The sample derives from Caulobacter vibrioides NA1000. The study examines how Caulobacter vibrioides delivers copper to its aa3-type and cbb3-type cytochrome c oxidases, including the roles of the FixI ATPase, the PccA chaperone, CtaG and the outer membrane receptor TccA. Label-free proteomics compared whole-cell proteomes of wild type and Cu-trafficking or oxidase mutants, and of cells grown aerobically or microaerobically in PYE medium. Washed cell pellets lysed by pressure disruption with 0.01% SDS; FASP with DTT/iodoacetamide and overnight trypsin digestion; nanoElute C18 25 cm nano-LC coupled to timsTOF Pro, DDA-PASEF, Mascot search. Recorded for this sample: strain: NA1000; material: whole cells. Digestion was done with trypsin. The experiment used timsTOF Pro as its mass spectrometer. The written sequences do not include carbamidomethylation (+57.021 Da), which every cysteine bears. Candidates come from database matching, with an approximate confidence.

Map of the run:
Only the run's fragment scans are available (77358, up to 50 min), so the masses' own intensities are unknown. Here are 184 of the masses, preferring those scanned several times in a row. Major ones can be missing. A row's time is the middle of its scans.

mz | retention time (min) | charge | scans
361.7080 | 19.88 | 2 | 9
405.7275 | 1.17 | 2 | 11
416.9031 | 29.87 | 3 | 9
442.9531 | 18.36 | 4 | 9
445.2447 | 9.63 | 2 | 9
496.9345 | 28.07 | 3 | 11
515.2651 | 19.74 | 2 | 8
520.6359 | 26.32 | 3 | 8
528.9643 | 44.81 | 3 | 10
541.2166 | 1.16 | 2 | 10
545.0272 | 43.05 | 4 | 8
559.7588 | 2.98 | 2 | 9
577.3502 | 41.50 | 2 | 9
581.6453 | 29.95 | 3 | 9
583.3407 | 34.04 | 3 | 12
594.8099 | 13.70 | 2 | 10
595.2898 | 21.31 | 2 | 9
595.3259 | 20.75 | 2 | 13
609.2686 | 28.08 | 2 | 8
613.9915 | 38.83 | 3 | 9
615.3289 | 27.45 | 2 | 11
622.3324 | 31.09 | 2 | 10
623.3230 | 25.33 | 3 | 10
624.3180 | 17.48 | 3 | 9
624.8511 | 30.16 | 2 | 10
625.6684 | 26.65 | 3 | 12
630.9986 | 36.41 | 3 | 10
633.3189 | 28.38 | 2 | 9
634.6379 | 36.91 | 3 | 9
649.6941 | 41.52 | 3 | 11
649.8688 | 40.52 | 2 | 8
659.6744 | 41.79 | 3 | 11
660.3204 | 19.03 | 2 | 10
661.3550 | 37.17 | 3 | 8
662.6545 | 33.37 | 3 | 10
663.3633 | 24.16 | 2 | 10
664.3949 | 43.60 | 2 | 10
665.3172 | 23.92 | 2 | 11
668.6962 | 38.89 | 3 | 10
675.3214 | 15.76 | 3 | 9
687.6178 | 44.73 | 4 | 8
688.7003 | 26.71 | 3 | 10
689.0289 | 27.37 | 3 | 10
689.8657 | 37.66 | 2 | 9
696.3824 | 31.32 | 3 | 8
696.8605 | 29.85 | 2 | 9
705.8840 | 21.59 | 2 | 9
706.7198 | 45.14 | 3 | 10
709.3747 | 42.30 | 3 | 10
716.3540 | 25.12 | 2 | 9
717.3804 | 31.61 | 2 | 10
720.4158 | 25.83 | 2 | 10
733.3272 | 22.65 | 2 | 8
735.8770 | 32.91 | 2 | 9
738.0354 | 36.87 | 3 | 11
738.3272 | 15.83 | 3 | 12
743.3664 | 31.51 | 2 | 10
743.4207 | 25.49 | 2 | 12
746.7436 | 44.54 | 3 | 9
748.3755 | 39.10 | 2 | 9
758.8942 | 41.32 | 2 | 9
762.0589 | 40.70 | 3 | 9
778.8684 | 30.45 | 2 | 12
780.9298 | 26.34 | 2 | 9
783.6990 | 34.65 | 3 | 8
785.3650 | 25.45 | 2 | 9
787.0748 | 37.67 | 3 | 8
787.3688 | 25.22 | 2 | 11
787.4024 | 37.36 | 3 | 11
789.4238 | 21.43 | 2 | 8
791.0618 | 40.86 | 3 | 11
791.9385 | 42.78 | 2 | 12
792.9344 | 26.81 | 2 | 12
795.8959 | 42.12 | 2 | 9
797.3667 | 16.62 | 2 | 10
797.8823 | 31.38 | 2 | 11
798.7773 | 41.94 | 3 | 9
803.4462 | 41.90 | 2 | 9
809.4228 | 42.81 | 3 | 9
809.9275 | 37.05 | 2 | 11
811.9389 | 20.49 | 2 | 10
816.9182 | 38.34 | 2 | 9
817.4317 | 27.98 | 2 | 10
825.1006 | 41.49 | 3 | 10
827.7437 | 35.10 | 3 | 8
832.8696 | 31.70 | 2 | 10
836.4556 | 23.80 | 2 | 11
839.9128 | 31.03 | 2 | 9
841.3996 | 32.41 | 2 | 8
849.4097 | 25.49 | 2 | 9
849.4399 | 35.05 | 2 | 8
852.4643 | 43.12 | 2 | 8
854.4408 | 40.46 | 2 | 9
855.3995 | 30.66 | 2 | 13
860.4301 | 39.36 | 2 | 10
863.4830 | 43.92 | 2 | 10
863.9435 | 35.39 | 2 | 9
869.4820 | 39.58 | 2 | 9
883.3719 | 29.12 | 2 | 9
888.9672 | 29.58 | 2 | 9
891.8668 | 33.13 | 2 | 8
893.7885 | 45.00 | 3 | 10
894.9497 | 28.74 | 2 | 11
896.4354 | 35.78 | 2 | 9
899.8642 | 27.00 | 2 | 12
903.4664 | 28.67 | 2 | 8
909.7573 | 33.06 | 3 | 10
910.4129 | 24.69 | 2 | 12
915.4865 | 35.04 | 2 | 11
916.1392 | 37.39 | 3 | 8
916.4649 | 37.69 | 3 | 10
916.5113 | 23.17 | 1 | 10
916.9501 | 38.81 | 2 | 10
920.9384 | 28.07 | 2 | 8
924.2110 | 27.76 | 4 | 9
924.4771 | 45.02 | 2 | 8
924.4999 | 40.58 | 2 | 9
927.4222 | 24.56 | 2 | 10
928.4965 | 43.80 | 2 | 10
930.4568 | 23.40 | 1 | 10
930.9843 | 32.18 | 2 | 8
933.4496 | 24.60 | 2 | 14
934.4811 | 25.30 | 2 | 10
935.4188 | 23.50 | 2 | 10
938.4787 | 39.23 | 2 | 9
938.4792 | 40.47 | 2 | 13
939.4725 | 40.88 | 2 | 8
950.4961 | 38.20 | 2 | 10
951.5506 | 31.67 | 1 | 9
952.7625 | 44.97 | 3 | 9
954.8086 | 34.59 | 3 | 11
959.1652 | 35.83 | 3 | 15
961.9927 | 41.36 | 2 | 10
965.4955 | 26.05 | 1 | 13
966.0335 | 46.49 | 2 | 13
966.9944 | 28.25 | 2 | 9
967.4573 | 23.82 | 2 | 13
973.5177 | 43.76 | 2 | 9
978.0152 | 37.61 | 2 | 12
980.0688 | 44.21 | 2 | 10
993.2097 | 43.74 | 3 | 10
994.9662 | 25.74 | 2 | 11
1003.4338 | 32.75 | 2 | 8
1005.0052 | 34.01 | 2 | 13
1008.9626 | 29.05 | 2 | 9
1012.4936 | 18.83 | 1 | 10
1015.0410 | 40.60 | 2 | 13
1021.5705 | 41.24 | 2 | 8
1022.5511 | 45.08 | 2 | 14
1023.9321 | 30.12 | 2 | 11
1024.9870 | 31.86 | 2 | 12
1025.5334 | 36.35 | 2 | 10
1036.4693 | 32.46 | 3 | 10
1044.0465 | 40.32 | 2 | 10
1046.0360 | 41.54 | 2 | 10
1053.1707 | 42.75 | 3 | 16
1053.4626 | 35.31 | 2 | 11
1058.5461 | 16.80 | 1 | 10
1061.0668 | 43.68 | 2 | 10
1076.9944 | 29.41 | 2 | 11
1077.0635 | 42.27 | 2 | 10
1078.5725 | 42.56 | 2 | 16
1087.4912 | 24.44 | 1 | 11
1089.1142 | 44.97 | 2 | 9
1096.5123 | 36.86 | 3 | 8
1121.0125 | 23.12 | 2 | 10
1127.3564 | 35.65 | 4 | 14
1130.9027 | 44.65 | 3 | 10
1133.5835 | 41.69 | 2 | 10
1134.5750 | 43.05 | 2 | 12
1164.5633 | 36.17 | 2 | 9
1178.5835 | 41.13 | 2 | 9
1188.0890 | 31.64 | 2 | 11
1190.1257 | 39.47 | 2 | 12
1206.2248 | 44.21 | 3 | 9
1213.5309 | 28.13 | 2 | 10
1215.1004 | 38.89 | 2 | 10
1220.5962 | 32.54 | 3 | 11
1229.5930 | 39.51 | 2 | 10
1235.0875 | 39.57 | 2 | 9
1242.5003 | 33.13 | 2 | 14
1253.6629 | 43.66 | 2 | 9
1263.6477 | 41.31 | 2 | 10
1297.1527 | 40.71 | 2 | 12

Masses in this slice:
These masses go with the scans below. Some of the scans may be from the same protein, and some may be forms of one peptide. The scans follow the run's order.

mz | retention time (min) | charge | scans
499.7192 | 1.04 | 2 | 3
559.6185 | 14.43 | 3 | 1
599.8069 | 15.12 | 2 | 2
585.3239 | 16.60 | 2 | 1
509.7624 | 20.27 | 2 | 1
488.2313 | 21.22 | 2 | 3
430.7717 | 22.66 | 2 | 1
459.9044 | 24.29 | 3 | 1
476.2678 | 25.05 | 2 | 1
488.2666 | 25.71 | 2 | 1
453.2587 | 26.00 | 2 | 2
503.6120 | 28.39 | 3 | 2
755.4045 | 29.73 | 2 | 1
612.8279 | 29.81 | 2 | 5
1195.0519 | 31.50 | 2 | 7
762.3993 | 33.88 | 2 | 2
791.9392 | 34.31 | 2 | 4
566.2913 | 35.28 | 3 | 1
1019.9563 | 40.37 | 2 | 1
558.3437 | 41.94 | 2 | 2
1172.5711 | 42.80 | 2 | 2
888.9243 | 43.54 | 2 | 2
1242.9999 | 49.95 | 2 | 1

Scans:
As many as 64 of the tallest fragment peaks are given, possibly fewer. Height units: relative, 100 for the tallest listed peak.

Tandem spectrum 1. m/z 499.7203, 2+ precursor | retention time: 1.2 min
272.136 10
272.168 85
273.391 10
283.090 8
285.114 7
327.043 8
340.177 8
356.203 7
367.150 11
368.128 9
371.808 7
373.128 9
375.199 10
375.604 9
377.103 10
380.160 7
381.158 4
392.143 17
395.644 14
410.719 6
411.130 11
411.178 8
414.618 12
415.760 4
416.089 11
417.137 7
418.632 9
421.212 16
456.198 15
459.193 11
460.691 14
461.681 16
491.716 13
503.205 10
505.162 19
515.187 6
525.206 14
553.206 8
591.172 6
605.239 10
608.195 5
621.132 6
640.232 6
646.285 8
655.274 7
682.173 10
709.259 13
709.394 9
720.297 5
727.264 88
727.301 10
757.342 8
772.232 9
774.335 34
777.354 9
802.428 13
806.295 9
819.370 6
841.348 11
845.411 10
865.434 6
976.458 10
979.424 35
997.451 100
What each peak is: 272.168 [y(2)]; 646.285 [y(6)]; 774.335 [y(7)]; 456.198 [y(8)²⁺]; 525.206 [b(5)]; 727.264 [b(7)]; 709.259 [b(7)-H2O]; 806.295 [b(8)-H2O]
Possible peptides: {"SHQGDSDPR": "99%"}
Source protein: Hydrolase, nudix family (CCNA_02407, A0A0H3CAK3)

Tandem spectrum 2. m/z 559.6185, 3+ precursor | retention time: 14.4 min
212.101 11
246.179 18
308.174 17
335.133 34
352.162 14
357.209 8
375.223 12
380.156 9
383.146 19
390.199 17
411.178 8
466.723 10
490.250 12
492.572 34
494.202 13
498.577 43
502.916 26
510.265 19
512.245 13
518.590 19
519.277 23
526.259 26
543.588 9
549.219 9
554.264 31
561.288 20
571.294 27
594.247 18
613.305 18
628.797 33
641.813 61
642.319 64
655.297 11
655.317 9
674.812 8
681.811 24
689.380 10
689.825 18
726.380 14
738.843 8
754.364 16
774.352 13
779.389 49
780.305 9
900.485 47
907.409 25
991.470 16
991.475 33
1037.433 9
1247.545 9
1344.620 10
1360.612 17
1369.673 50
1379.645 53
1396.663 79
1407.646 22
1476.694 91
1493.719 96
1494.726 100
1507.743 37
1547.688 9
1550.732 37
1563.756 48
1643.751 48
What each peak is: 571.294 [y(5)]; 779.389 [y(7)]; 390.199 [y(7)²⁺]; 991.470 [y(9)]; 628.797 [y(12)²⁺]; 1369.673 [y(13)]; 502.916 [y(14)³⁺]; 1563.756 [y(15)]; 308.174 [b(3)]; 554.264 [y(5)-NH3]
Possible peptides: {"IGHIAGHPDHAASTHR": "90%"}
Source protein: LacI-family transcriptional regulator (CCNA_01020, A0A0H3C5A4)
Looks chimeric with: EGPNGGMHPNKADEVK, charge 3, m/z 560.60; its peaks: 246.179 [y(2)]; 375.223 [y(3)]; 490.250 [y(4)]; 561.288 [y(5)]; 689.380 [y(6)]; 780.305 [b(8)]; 1396.663 [y(13)]; 1493.719 [y(14)]; 1550.732 [y(15)]

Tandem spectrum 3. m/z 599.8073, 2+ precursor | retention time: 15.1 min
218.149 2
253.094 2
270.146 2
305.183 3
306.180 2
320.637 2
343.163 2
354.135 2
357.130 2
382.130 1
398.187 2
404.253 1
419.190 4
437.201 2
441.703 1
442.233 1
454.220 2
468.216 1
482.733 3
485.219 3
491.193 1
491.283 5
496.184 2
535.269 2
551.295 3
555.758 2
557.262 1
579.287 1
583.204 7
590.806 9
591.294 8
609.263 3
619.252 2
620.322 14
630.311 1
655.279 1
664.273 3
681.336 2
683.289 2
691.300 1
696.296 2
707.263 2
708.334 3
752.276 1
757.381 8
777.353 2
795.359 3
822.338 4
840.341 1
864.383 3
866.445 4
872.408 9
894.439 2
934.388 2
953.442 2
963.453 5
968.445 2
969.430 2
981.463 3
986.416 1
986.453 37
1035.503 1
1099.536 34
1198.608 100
What each peak is: 218.149 [y(2)]; 305.183 [y(3)]; 404.253 [y(4)]; 491.283 [y(5)]; 620.322 [y(6)]; 757.381 [y(7)]; 872.408 [y(8)]; 986.453 [y(9)]; 1099.536 [y(10)]; 442.233 [b(4)]; 579.287 [b(5)]; 708.334 [b(6)]; 795.359 [b(7)]; 398.187 [b(7)²⁺]; 894.439 [b(8)]; 981.463 [b(9)]; 968.445 [y(9)-H2O]; 969.430 [y(9)-NH3]; 485.219 [y(9)-NH3²⁺]; 691.300 [b(6)-NH3]; 777.353 [b(7)-H2O]; 963.453 [b(9)-H2O]; 551.295 [a(5)]; 590.806 [p-H2O²⁺]; 591.294 [p-NH3²⁺]; 1198.608 [p]; 253.094 [int DH]; 343.163 [int LND]
Possible peptides: {"VLNDHESVSAK": "99%"}
Source protein: LacI-family transcriptional regulator (CCNA_01020, A0A0H3C5A4)

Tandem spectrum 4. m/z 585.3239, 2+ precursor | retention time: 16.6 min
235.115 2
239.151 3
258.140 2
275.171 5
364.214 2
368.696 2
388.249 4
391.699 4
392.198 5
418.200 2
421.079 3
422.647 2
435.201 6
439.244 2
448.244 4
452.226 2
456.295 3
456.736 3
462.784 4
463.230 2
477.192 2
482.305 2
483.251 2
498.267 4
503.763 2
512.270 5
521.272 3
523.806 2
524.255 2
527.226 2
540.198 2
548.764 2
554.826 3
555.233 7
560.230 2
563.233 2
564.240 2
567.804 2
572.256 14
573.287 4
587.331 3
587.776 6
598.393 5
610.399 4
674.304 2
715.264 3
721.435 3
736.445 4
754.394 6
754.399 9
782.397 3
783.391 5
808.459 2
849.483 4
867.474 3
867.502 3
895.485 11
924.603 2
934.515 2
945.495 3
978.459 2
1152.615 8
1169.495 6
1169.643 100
What each peak is: 275.171 [y(2)]; 388.249 [y(3)]; 598.393 [y(5)]; 435.201 [b(3)]; 572.256 [b(4)]; 782.397 [b(6)]; 391.699 [b(6)²⁺]; 895.485 [b(7)]; 448.244 [b(7)²⁺]; 512.270 [b(8)²⁺]; 258.140 [y(2)-NH3]; 555.233 [b(4)-NH3]; 439.244 [b(7)-H2O²⁺]; 503.763 [b(8)-NH3²⁺]; 754.399 [a(6)]; 1169.643 [p]; 463.230 [int DHPL]
Possible peptides: {"YRDHPLLQK": "99%"}
Source protein: Dimeric ferredoxin-like protein (CCNA_02350, A0A0H3C9L3)

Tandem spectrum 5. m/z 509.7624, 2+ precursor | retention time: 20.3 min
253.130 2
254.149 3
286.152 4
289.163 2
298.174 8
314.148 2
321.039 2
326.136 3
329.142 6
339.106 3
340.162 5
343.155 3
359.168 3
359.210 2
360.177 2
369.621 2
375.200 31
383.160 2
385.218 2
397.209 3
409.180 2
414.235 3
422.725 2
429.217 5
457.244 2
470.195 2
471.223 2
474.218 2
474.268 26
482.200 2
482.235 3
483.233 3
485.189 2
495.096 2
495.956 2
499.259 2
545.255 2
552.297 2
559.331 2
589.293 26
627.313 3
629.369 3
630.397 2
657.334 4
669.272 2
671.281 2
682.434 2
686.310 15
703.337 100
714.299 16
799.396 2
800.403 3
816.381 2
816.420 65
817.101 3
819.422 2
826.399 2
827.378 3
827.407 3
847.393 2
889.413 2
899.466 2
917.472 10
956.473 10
What each peak is: 375.200 [y(3)]; 474.268 [y(4)]; 589.293 [y(5)]; 703.337 [y(6)]; 816.420 [y(7)]; 917.472 [y(8)]; 545.255 [b(5)]; 286.152 [y(2)-H2O]; 457.244 [y(4)-NH3]; 686.310 [y(6)-NH3]; 799.396 [y(7)-NH3]; 899.466 [y(8)-H2O]; 298.174 [b(3)-H2O]; 826.399 [b(8)-H2O]; 827.378 [b(8)-NH3]
Possible peptides: {"TTINDVAER": "99%"}
Source protein: LacI-family transcriptional regulator (CCNA_01020, A0A0H3C5A4)

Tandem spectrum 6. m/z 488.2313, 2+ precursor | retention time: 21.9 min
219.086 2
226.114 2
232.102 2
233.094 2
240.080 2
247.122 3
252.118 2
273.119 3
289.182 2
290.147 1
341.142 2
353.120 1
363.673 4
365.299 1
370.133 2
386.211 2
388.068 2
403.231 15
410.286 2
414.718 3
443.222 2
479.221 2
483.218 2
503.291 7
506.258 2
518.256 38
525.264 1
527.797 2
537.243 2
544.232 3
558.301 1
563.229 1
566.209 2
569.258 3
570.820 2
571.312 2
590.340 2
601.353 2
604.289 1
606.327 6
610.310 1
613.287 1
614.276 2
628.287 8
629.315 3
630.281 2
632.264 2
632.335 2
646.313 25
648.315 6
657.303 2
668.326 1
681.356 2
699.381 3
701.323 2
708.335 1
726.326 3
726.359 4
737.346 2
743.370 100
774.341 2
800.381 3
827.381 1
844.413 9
What each peak is: 290.147 [y(2)]; 403.231 [y(3)]; 518.256 [y(4)]; 646.313 [y(5)]; 743.370 [y(6)]; 844.413 [y(7)]; 233.094 [b(2)]; 273.119 [y(2)-NH3]; 386.211 [y(3)-NH3]; 363.673 [y(6)-NH3²⁺]; 827.381 [y(7)-NH3]; 479.221 [p-H2O²⁺]; 341.142 [int PQD]; 569.258 [int PQDLD]
Possible peptides: {"MTPQDLDR": "99%"}
Source protein: Repair PSII-family membrane protein (CCNA_03570, A0A0H3CFA7)

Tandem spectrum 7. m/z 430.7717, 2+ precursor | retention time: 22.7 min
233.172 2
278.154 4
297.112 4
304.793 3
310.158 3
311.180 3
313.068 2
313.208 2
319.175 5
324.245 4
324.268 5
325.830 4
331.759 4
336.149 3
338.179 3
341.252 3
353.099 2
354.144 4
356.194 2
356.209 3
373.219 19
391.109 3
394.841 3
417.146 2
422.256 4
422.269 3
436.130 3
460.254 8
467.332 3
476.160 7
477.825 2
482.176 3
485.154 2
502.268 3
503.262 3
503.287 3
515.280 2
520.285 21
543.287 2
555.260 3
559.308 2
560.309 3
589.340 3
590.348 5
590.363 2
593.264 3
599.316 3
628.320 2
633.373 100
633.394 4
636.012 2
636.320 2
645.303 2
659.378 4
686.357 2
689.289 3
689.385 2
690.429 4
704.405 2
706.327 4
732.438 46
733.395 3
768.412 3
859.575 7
What each peak is: 373.219 [y(3)]; 520.285 [y(4)]; 633.373 [y(5)]; 732.438 [y(6)]; 341.252 [b(3)]; 356.194 [y(3)-NH3]; 503.262 [y(4)-NH3]; 422.256 [p-NH3²⁺]
Possible peptides: {"KVIFPTR": "98%"}
Source protein: Hydrolase, nudix family (CCNA_02407, A0A0H3CAK3)

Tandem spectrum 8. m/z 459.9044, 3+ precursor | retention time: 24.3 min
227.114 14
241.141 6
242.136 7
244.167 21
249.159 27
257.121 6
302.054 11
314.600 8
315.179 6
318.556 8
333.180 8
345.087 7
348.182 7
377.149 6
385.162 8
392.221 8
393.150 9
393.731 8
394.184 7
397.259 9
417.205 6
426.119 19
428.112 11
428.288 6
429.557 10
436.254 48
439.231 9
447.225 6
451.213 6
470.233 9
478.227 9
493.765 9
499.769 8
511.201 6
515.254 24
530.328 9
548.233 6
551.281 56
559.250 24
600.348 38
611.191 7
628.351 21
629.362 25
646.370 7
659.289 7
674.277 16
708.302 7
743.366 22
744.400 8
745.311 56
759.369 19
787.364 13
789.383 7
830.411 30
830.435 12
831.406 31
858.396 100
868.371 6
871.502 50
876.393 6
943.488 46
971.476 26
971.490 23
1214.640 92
What each peak is: 244.167 [y(2)]; 428.288 [y(4)]; 871.502 [y(8)]; 436.254 [y(8)²⁺]; 493.765 [y(9)²⁺]; 551.281 [y(10)²⁺]; 1214.640 [y(11)]; 249.159 [a(2)]; 315.179 [int SRA]
Possible peptides: {"YLDDSRAEALPK": "99%"}
Source protein: 2,3-bisphosphoglycerate-dependent phosphoglycerate mutase (gpmA, B8GYN6)

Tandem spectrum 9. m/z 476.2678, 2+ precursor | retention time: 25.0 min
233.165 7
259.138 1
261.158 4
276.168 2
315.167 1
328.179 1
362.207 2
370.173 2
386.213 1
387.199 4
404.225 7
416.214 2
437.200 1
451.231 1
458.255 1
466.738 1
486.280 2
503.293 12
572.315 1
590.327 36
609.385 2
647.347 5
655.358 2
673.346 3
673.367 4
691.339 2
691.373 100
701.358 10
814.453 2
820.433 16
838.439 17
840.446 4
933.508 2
What each peak is: 276.168 [y(2)]; 404.225 [y(3)]; 503.293 [y(4)]; 590.327 [y(5)]; 691.373 [y(6)]; 838.439 [y(7)]; 261.158 [b(2)]; 362.207 [b(3)]; 259.138 [y(2)-NH3]; 386.213 [y(3)-H2O]; 387.199 [y(3)-NH3]; 572.315 [y(5)-H2O]; 673.367 [y(6)-H2O]; 820.433 [y(7)-H2O]; 233.165 [a(2)]; 315.167 [int SVQ]; 416.214 [int TSVQ]
Possible peptides: {"LFTSVQTR": "99%"}
Source protein: 2,3-bisphosphoglycerate-dependent phosphoglycerate mutase (gpmA, B8GYN6)

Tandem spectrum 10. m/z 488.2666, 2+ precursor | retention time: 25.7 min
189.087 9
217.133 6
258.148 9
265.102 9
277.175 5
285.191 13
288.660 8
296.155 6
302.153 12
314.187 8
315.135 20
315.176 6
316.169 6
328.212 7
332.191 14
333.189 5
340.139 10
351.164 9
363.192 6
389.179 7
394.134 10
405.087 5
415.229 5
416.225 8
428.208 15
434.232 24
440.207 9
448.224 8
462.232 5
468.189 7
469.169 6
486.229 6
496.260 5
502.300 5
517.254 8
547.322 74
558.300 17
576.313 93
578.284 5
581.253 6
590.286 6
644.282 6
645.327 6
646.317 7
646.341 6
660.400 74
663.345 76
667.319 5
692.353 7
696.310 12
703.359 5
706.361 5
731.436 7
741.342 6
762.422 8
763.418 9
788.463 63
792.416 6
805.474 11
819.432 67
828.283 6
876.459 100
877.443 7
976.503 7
What each peak is: 332.191 [y(3)]; 576.313 [y(5)]; 288.660 [y(5)²⁺]; 663.345 [y(6)]; 762.422 [y(7)]; 819.432 [y(8)]; 876.459 [y(9)]; 258.148 [y(2)-NH3]; 462.232 [y(4)-NH3]; 645.327 [y(6)-H2O]; 646.317 [y(6)-NH3]; 389.179 [int SPFG]
Possible peptides: {"VGGVSPFGQK": "99%"}
Source protein: Cys-tRNA(Pro)/Cys-tRNA(Cys) deacylase (B7Z12_09170, A0A258D7J2)
Looks chimeric with: DAGAIIASTR, charge 2, m/z 487.77; its peaks: 434.232 [y(4)]; 547.322 [y(5)]; 660.400 [y(6)]; 731.436 [y(7)]; 788.463 [y(8)]

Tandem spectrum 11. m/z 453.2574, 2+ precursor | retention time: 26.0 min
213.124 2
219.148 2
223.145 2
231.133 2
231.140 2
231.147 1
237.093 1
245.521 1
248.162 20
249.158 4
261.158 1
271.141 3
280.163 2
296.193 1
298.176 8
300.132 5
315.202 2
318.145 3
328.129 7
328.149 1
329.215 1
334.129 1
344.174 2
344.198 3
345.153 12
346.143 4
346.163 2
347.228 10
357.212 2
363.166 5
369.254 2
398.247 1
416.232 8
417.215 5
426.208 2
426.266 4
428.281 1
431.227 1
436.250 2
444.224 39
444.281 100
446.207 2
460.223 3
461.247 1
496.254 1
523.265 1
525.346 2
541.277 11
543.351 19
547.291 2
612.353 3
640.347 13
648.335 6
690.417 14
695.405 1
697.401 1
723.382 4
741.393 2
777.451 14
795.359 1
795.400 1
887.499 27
What each peak is: 248.162 [y(2)]; 347.228 [y(3)]; 444.281 [y(4)]; 543.351 [y(5)]; 690.417 [y(6)]; 777.451 [y(7)]; 363.166 [b(3)]; 231.133 [y(2)-NH3]; 329.215 [y(3)-H2O]; 426.266 [y(4)-H2O]; 525.346 [y(5)-H2O]; 345.153 [b(3)-H2O]; 346.143 [b(3)-NH3]; 444.224 [b(4)-H2O]; 541.277 [b(5)-H2O]; 640.347 [b(6)-H2O]; 741.393 [b(7)-H2O]; 280.163 [int PVT-H2O]; 298.176 [int PVT]; 344.198 [int FVP]; 431.227 [int SFVP]
Possible peptides: {"QSFVPVTK": "99%"}
Source protein: 2,3-bisphosphoglycerate-dependent phosphoglycerate mutase (gpmA, B8GYN6)

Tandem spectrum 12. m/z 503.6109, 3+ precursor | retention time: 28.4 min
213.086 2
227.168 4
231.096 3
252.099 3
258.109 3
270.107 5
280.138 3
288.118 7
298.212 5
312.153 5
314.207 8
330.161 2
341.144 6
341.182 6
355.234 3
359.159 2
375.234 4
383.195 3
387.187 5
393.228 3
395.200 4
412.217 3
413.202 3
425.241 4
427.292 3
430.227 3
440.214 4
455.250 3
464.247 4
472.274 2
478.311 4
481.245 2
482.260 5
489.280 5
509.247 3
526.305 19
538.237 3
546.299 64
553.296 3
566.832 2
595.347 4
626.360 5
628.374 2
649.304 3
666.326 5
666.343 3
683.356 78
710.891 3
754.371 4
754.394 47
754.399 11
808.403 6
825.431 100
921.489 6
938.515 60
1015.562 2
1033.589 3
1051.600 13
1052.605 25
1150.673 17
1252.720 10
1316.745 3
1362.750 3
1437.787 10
What each peak is: 375.234 [y(3)]; 489.280 [y(4)]; 546.299 [y(5)]; 683.356 [y(6)]; 754.394 [y(7)]; 825.431 [y(8)]; 938.515 [y(9)]; 1051.600 [y(10)]; 526.305 [y(10)²⁺]; 1150.673 [y(11)]; 626.360 [y(12)²⁺]; 1437.787 [y(14)]; 258.109 [b(3)]; 359.159 [b(4)]; 482.260 [b(10)²⁺]; 666.326 [y(6)-NH3]; 808.403 [y(8)-NH3]; 921.489 [y(9)-NH3]; 1033.589 [y(10)-H2O]; 566.832 [y(11)-H2O²⁺]; 1362.750 [y(13)-H2O]; 341.144 [b(4)-H2O]; 440.214 [b(5)-H2O]; 553.296 [b(6)-H2O]; 213.086 [int ET-H2O]; 231.096 [int ET]; 270.107 [int GET-H2O]; 280.138 [int AAH]; 288.118 [int GET]; 298.212 [int LIA]; 314.207 [int TVL]; 387.187 [int GETV]; 427.292 [int TVLI]
Possible peptides: {"AGETVLIAAHGNSLR": "99%"}
Source protein: 2,3-bisphosphoglycerate-dependent phosphoglycerate mutase (gpmA, B8GYN6)

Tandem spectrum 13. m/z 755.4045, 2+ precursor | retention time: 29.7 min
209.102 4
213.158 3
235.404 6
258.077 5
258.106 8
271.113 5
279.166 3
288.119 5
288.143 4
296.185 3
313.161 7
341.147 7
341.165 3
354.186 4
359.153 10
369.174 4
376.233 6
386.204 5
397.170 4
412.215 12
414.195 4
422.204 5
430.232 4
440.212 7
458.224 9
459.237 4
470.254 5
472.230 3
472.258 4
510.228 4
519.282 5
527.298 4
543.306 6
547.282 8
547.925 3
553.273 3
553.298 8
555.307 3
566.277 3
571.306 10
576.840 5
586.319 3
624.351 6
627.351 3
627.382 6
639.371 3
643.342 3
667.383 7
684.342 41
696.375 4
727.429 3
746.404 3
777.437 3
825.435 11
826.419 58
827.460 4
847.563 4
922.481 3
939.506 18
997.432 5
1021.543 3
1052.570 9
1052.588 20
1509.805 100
Relative to scan 12, this peptide measures about 0.98 Da heavier. The peaks in common include that scan's b(3) and b(4). Shifted by that mass: that scan's y(5) to 547.282, y(6) to 684.342, y(8) to 826.419, y(9) to 939.506, y(10) to 1052.588.
What each peak is: 547.282 [y(5)]; 684.342 [y(6)]; 826.419 [y(8)]; 939.506 [y(9)]; 470.254 [y(9)²⁺]; 1052.588 [y(10)]; 258.106 [b(3)]; 359.153 [b(4)]; 458.224 [b(5)]; 571.306 [b(6)]; 472.258 [y(4)-H2O]; 922.481 [y(9)-NH3]; 341.147 [b(4)-H2O]; 440.212 [b(5)-H2O]; 553.298 [b(6)-H2O]; 430.232 [a(5)]; 746.404 [p-H2O²⁺]; 1509.805 [p]; 209.102 [int AH]; 213.158 [int VL]; 288.119 [int GET]
Possible peptides: {"AGETVLIAAHGN[Deamidated]SLR": "75%"}
Source protein: 2,3-bisphosphoglycerate-dependent phosphoglycerate mutase (gpmA, B8GYN6), if the peptide is right

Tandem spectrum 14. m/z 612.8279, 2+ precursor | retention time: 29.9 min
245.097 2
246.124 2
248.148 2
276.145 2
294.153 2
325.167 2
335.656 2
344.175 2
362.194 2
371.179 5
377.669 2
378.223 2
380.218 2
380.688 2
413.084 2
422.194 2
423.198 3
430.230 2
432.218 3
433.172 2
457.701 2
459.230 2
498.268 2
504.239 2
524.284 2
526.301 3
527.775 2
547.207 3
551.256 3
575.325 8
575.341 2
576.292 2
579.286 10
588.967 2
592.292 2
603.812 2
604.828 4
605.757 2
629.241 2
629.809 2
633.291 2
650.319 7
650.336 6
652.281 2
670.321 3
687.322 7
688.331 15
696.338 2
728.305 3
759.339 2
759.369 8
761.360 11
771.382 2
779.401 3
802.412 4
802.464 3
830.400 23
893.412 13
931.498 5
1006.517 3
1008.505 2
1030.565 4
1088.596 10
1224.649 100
What each peak is: 575.325 [y(4)]; 802.464 [y(6)]; 931.498 [y(7)]; 1030.565 [y(8)]; 294.153 [b(3)]; 423.198 [b(4)]; 551.256 [b(5)]; 650.319 [b(6)]; 344.175 [y(2)-NH3]; 276.145 [b(3)-H2O]; 633.291 [b(6)-NH3]; 603.812 [p-H2O²⁺]; 1224.649 [p]
Possible peptides: {"HGVEQVTIWR": "90%"}
Source protein: 2,3-bisphosphoglycerate-dependent phosphoglycerate mutase (gpmA, B8GYN6)

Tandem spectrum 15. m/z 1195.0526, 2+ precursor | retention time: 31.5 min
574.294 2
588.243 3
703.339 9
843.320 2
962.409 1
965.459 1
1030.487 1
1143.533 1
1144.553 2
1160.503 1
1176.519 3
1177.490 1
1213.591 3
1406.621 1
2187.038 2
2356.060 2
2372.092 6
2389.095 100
What each peak is: none made
Possible peptides: no peptide assigned

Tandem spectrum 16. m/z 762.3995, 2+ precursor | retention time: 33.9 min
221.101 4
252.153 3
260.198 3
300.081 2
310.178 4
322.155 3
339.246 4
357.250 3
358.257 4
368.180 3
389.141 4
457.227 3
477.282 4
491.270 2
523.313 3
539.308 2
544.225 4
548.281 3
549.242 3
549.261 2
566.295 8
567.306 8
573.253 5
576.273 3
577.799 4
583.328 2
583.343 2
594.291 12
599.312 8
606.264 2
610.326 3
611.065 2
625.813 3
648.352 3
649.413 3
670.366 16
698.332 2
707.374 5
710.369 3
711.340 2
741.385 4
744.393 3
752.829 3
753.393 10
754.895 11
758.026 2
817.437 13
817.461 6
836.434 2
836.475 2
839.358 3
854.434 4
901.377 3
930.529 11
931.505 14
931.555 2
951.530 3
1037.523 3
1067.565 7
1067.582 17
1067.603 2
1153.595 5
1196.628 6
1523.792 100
What each peak is: 583.328 [y(5)]; 670.366 [y(6)]; 817.437 [y(7)]; 930.529 [y(8)]; 1067.582 [y(9)]; 1196.628 [y(10)]; 648.352 [y(11)²⁺]; 457.227 [b(4)]; 594.291 [b(5)]; 707.374 [b(6)]; 854.434 [b(7)]; 566.295 [y(5)-NH3]; 310.178 [b(3)-H2O]; 576.273 [b(5)-H2O]; 836.434 [b(7)-H2O]; 753.393 [p-H2O²⁺]
Possible peptides: {"EVVEHLFSLGHTR": "99%"}
Source protein: LacI-family transcriptional regulator (CCNA_01020, A0A0H3C5A4)

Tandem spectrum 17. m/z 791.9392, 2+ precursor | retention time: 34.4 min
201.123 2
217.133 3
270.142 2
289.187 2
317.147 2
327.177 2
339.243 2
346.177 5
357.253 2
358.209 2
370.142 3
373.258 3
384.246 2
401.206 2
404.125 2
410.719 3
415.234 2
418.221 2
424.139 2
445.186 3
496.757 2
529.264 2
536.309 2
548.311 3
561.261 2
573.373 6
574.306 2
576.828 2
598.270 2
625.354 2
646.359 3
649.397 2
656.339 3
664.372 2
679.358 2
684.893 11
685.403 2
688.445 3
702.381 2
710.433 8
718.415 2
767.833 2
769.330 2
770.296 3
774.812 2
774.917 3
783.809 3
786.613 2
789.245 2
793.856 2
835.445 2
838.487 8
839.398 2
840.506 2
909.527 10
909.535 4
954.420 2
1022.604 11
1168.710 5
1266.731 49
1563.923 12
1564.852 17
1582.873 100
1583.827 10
What each peak is: 373.258 [y(3)]; 573.373 [y(5)]; 710.433 [y(6)]; 838.487 [y(7)]; 909.527 [y(8)]; 1022.604 [y(9)]; 1266.731 [y(11)]; 317.147 [b(3)]; 561.261 [b(5)]; 576.828 [y(10)-NH3²⁺]; 625.354 [y(11)-NH3²⁺]; 656.339 [b(6)-H2O]; 496.757 [b(9)-H2O²⁺]; 1582.873 [p]; 346.177 [int TPF]
Possible peptides: {"TNTPFLAQHSLVVR": "99%"}
Source protein: LacI-family transcriptional regulator (CCNA_01020, A0A0H3C5A4)

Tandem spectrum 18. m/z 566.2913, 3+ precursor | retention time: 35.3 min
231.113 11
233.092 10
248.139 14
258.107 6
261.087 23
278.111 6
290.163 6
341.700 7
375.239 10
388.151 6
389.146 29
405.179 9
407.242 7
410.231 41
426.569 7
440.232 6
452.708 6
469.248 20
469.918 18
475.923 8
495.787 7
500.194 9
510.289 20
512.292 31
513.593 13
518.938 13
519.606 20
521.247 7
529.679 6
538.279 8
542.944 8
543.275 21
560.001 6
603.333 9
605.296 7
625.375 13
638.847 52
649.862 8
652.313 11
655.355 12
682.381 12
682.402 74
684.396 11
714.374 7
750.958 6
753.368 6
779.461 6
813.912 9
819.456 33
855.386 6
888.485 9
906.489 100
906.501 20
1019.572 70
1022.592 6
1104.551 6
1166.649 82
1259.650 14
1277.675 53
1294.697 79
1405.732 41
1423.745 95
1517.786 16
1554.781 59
What each peak is: 375.239 [y(3)]; 512.292 [y(4)]; 625.375 [y(5)]; 682.402 [y(6)]; 341.700 [y(6)²⁺]; 819.456 [y(7)]; 410.231 [y(7)²⁺]; 906.489 [y(8)]; 1019.572 [y(9)]; 510.289 [y(9)²⁺]; 1166.649 [y(10)]; 1294.697 [y(11)]; 1423.745 [y(12)]; 1554.781 [y(13)]; 248.139 [y(4)-NH3²⁺]; 888.485 [y(8)-H2O]; 1277.675 [y(11)-NH3]; 638.847 [y(11)-H2O²⁺]; 1405.732 [y(12)-H2O]; 753.368 [b(14)-NH3²⁺]; 258.107 [int EQ]; 389.146 [int MEQ]; 405.179 [int EQF]; 407.242 [int GLHV]
Possible peptides: {"AAMEQFLSHGLHVTR": "99%"}
Source protein: Repair PSII-family membrane protein (CCNA_03570, A0A0H3CFA7)

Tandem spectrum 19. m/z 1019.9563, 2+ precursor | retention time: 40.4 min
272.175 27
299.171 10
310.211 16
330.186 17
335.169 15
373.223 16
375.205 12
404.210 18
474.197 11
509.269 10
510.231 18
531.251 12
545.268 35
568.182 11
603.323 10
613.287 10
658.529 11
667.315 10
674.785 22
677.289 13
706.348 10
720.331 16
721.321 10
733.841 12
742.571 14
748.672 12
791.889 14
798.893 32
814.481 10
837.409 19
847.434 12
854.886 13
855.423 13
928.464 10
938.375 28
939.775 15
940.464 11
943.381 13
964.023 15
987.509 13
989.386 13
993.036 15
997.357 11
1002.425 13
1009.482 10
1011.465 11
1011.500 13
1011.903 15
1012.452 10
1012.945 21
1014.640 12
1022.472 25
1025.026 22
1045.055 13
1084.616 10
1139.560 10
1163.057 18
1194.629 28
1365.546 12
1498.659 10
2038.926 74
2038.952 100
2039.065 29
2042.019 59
What each peak is: 545.268 [y(5)]; 938.375 [y(8)]; 1365.546 [y(11)]; 299.171 [b(4)]; 837.409 [b(8)]
Possible peptides: {"AGVAFDLYTYDYDPGSER": "90%"}
Source protein: Cys-tRNA(Pro)/Cys-tRNA(Cys) deacylase (B7Z12_09170, A0A258D7J2)

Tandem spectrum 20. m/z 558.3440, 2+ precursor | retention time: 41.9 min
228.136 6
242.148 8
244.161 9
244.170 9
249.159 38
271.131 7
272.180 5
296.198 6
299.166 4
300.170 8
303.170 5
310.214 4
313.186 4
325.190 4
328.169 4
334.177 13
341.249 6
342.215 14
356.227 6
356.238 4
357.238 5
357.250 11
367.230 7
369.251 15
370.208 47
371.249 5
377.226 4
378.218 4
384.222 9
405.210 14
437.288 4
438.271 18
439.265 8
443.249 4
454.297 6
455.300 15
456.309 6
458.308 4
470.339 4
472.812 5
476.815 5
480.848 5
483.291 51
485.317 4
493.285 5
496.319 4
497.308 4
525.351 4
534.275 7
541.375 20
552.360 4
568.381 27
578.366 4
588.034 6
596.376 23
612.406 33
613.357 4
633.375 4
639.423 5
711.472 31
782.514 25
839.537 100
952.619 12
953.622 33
What each peak is: 244.170 [y(2)]; 357.250 [y(3)]; 470.339 [y(4)]; 541.375 [y(5)]; 612.406 [y(6)]; 711.472 [y(7)]; 356.238 [y(7)²⁺]; 782.514 [y(8)]; 839.537 [y(9)]; 952.619 [y(10)]; 476.815 [y(10)²⁺]; 334.177 [b(3)]; 405.210 [b(4)]; 249.159 [a(2)]; 228.136 [int GAV]; 313.186 [int AVAA]; 369.251 [int AALL]
Possible peptides: {"YLGAVAALLPK": "99%"}
Source protein: Uncharacterized protein (CCNA_03063, A0A0H3CAN2)

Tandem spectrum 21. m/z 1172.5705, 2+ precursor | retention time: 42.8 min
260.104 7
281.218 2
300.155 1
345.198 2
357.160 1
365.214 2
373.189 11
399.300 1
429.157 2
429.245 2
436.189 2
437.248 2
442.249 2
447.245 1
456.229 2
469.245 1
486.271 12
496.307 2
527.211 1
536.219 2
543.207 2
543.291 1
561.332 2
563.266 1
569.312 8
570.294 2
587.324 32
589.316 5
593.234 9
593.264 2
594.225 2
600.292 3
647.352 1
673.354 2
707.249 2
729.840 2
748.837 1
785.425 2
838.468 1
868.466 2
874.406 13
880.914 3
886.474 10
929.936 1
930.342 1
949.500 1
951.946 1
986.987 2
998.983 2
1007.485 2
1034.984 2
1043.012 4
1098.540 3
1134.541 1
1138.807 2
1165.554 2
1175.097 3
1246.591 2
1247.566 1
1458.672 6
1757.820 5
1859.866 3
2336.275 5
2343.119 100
What each peak is: 536.219 [y(4)]; 593.234 [y(5)]; 874.406 [y(8)]; 1246.591 [y(11)]; 1458.672 [y(13)]; 729.840 [y(13)²⁺]; 1757.820 [y(16)]; 929.936 [y(17)²⁺]; 1043.012 [y(19)²⁺]; 260.104 [b(2)]; 373.189 [b(3)]; 486.271 [b(4)]; 587.324 [b(5)]; 785.425 [b(7)]; 886.474 [b(8)]; 1098.540 [b(10)]; 569.312 [b(5)-H2O]; 868.466 [b(8)-H2O]; 345.198 [a(3)]; 300.155 [int TPT]
Possible peptides: {"CVLITPTTPDPQFPAIGMDDR": "99%"}
Source protein: LacI-family transcriptional regulator (CCNA_01020, A0A0H3C5A4)

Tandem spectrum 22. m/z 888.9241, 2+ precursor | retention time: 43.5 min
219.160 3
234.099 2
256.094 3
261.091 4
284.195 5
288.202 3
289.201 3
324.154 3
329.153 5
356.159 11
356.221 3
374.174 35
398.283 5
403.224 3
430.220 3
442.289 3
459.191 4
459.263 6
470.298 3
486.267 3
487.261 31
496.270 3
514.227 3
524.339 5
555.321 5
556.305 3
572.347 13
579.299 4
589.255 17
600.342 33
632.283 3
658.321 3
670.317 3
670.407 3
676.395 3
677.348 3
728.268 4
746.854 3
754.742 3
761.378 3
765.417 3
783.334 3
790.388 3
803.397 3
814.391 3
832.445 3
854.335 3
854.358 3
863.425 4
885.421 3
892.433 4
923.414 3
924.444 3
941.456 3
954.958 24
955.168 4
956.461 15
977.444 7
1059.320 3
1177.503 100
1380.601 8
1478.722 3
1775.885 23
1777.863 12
What each peak is: 579.299 [y(5)]; 854.358 [y(7)]; 1177.503 [y(10)]; 589.255 [y(10)²⁺]; 261.091 [b(2)]; 374.174 [b(3)]; 487.261 [b(4)]; 600.342 [b(5)]; 356.159 [b(3)-H2O]; 459.263 [a(4)]; 572.347 [a(5)]; 324.154 [int PPE]
Possible peptides: {"EMILLPPECDFGPMK": "90%"}
Source protein: LacI-family transcriptional regulator (CCNA_01020, A0A0H3C5A4)

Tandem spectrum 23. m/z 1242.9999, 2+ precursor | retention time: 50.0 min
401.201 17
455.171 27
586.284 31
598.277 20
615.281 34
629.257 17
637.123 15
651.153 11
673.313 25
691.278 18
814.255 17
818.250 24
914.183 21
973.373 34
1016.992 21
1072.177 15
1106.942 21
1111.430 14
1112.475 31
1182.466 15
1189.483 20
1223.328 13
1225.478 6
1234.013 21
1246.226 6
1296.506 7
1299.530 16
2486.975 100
What each peak is: none made
Possible peptides: no reliable match

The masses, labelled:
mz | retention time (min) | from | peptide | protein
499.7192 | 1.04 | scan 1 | SHQGDSDPR | Hydrolase, nudix family (A0A0H3CAK3)
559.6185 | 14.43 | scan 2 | IGHIAGHPDHAASTHR | LacI-family transcriptional regulator (A0A0H3C5A4)
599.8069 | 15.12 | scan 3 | VLNDHESVSAK | LacI-family transcriptional regulator (A0A0H3C5A4)
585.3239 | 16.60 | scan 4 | YRDHPLLQK | Dimeric ferredoxin-like protein (A0A0H3C9L3)
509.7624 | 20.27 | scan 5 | TTINDVAER | LacI-family transcriptional regulator (A0A0H3C5A4)
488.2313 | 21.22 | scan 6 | MTPQDLDR | Repair PSII-family membrane protein (A0A0H3CFA7)
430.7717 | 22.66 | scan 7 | KVIFPTR | Hydrolase, nudix family (A0A0H3CAK3)
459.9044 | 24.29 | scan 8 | YLDDSRAEALPK | gpmA
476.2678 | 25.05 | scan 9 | LFTSVQTR | gpmA
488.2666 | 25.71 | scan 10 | VGGVSPFGQK | Cys-tRNA(Pro)/Cys-tRNA(Cys) deacylase (A0A258D7J2)
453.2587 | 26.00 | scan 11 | QSFVPVTK | gpmA
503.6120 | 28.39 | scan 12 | AGETVLIAAHGNSLR | gpmA
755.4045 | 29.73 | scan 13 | AGETVLIAAHGN[Deamidated]SLR (uncertain) | gpmA, if the peptide is right
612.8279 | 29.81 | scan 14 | HGVEQVTIWR | gpmA
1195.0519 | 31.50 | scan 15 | unknown | -
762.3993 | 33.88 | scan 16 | EVVEHLFSLGHTR | LacI-family transcriptional regulator (A0A0H3C5A4)
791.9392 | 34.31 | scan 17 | TNTPFLAQHSLVVR | LacI-family transcriptional regulator (A0A0H3C5A4)
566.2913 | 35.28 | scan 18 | AAMEQFLSHGLHVTR | Repair PSII-family membrane protein (A0A0H3CFA7)
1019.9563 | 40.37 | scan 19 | AGVAFDLYTYDYDPGSER | Cys-tRNA(Pro)/Cys-tRNA(Cys) deacylase (A0A258D7J2)
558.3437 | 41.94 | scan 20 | YLGAVAALLPK | Uncharacterized protein (A0A0H3CAN2)
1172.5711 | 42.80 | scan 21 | CVLITPTTPDPQFPAIGMDDR | LacI-family transcriptional regulator (A0A0H3C5A4)
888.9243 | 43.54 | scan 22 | EMILLPPECDFGPMK | LacI-family transcriptional regulator (A0A0H3C5A4)
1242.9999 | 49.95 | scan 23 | unknown | -

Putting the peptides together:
- Scans 1 and 7: 2 peptides of Hydrolase, nudix family (CCNA_02407, A0A0H3CAK3). These scans cover residues 49-57 and 194-200 of its 254 residues.
- Scans 2, 3, 5, 16, 17, 21 and 22: 7 peptides of LacI-family transcriptional regulator (CCNA_01020, A0A0H3C5A4). These scans cover residues 2-10, 21-31, 119-133, 143-163, 168-196 and 318-331 of its 347 residues.
- Scans 6 and 18: 2 peptides of Repair PSII-family membrane protein (CCNA_03570, A0A0H3CFA7). These scans cover residues 1-8 and 127-141 of its 229 residues.
- Scans 8, 9, 11, 12 and 14: 5 peptides of 2,3-bisphosphoglycerate-dependent phosphoglycerate mutase (gpmA, B8GYN6). These scans cover residues 53-60, 74-81, 105-114, 170-184 and 224-235 of its 237 residues. Scan 13 may belong here too.
- Scans 10 and 19: 2 peptides of Cys-tRNA(Pro)/Cys-tRNA(Cys) deacylase (B7Z12_09170, A0A258D7J2). These scans cover residues 14-31 and 100-109 of its 159 residues.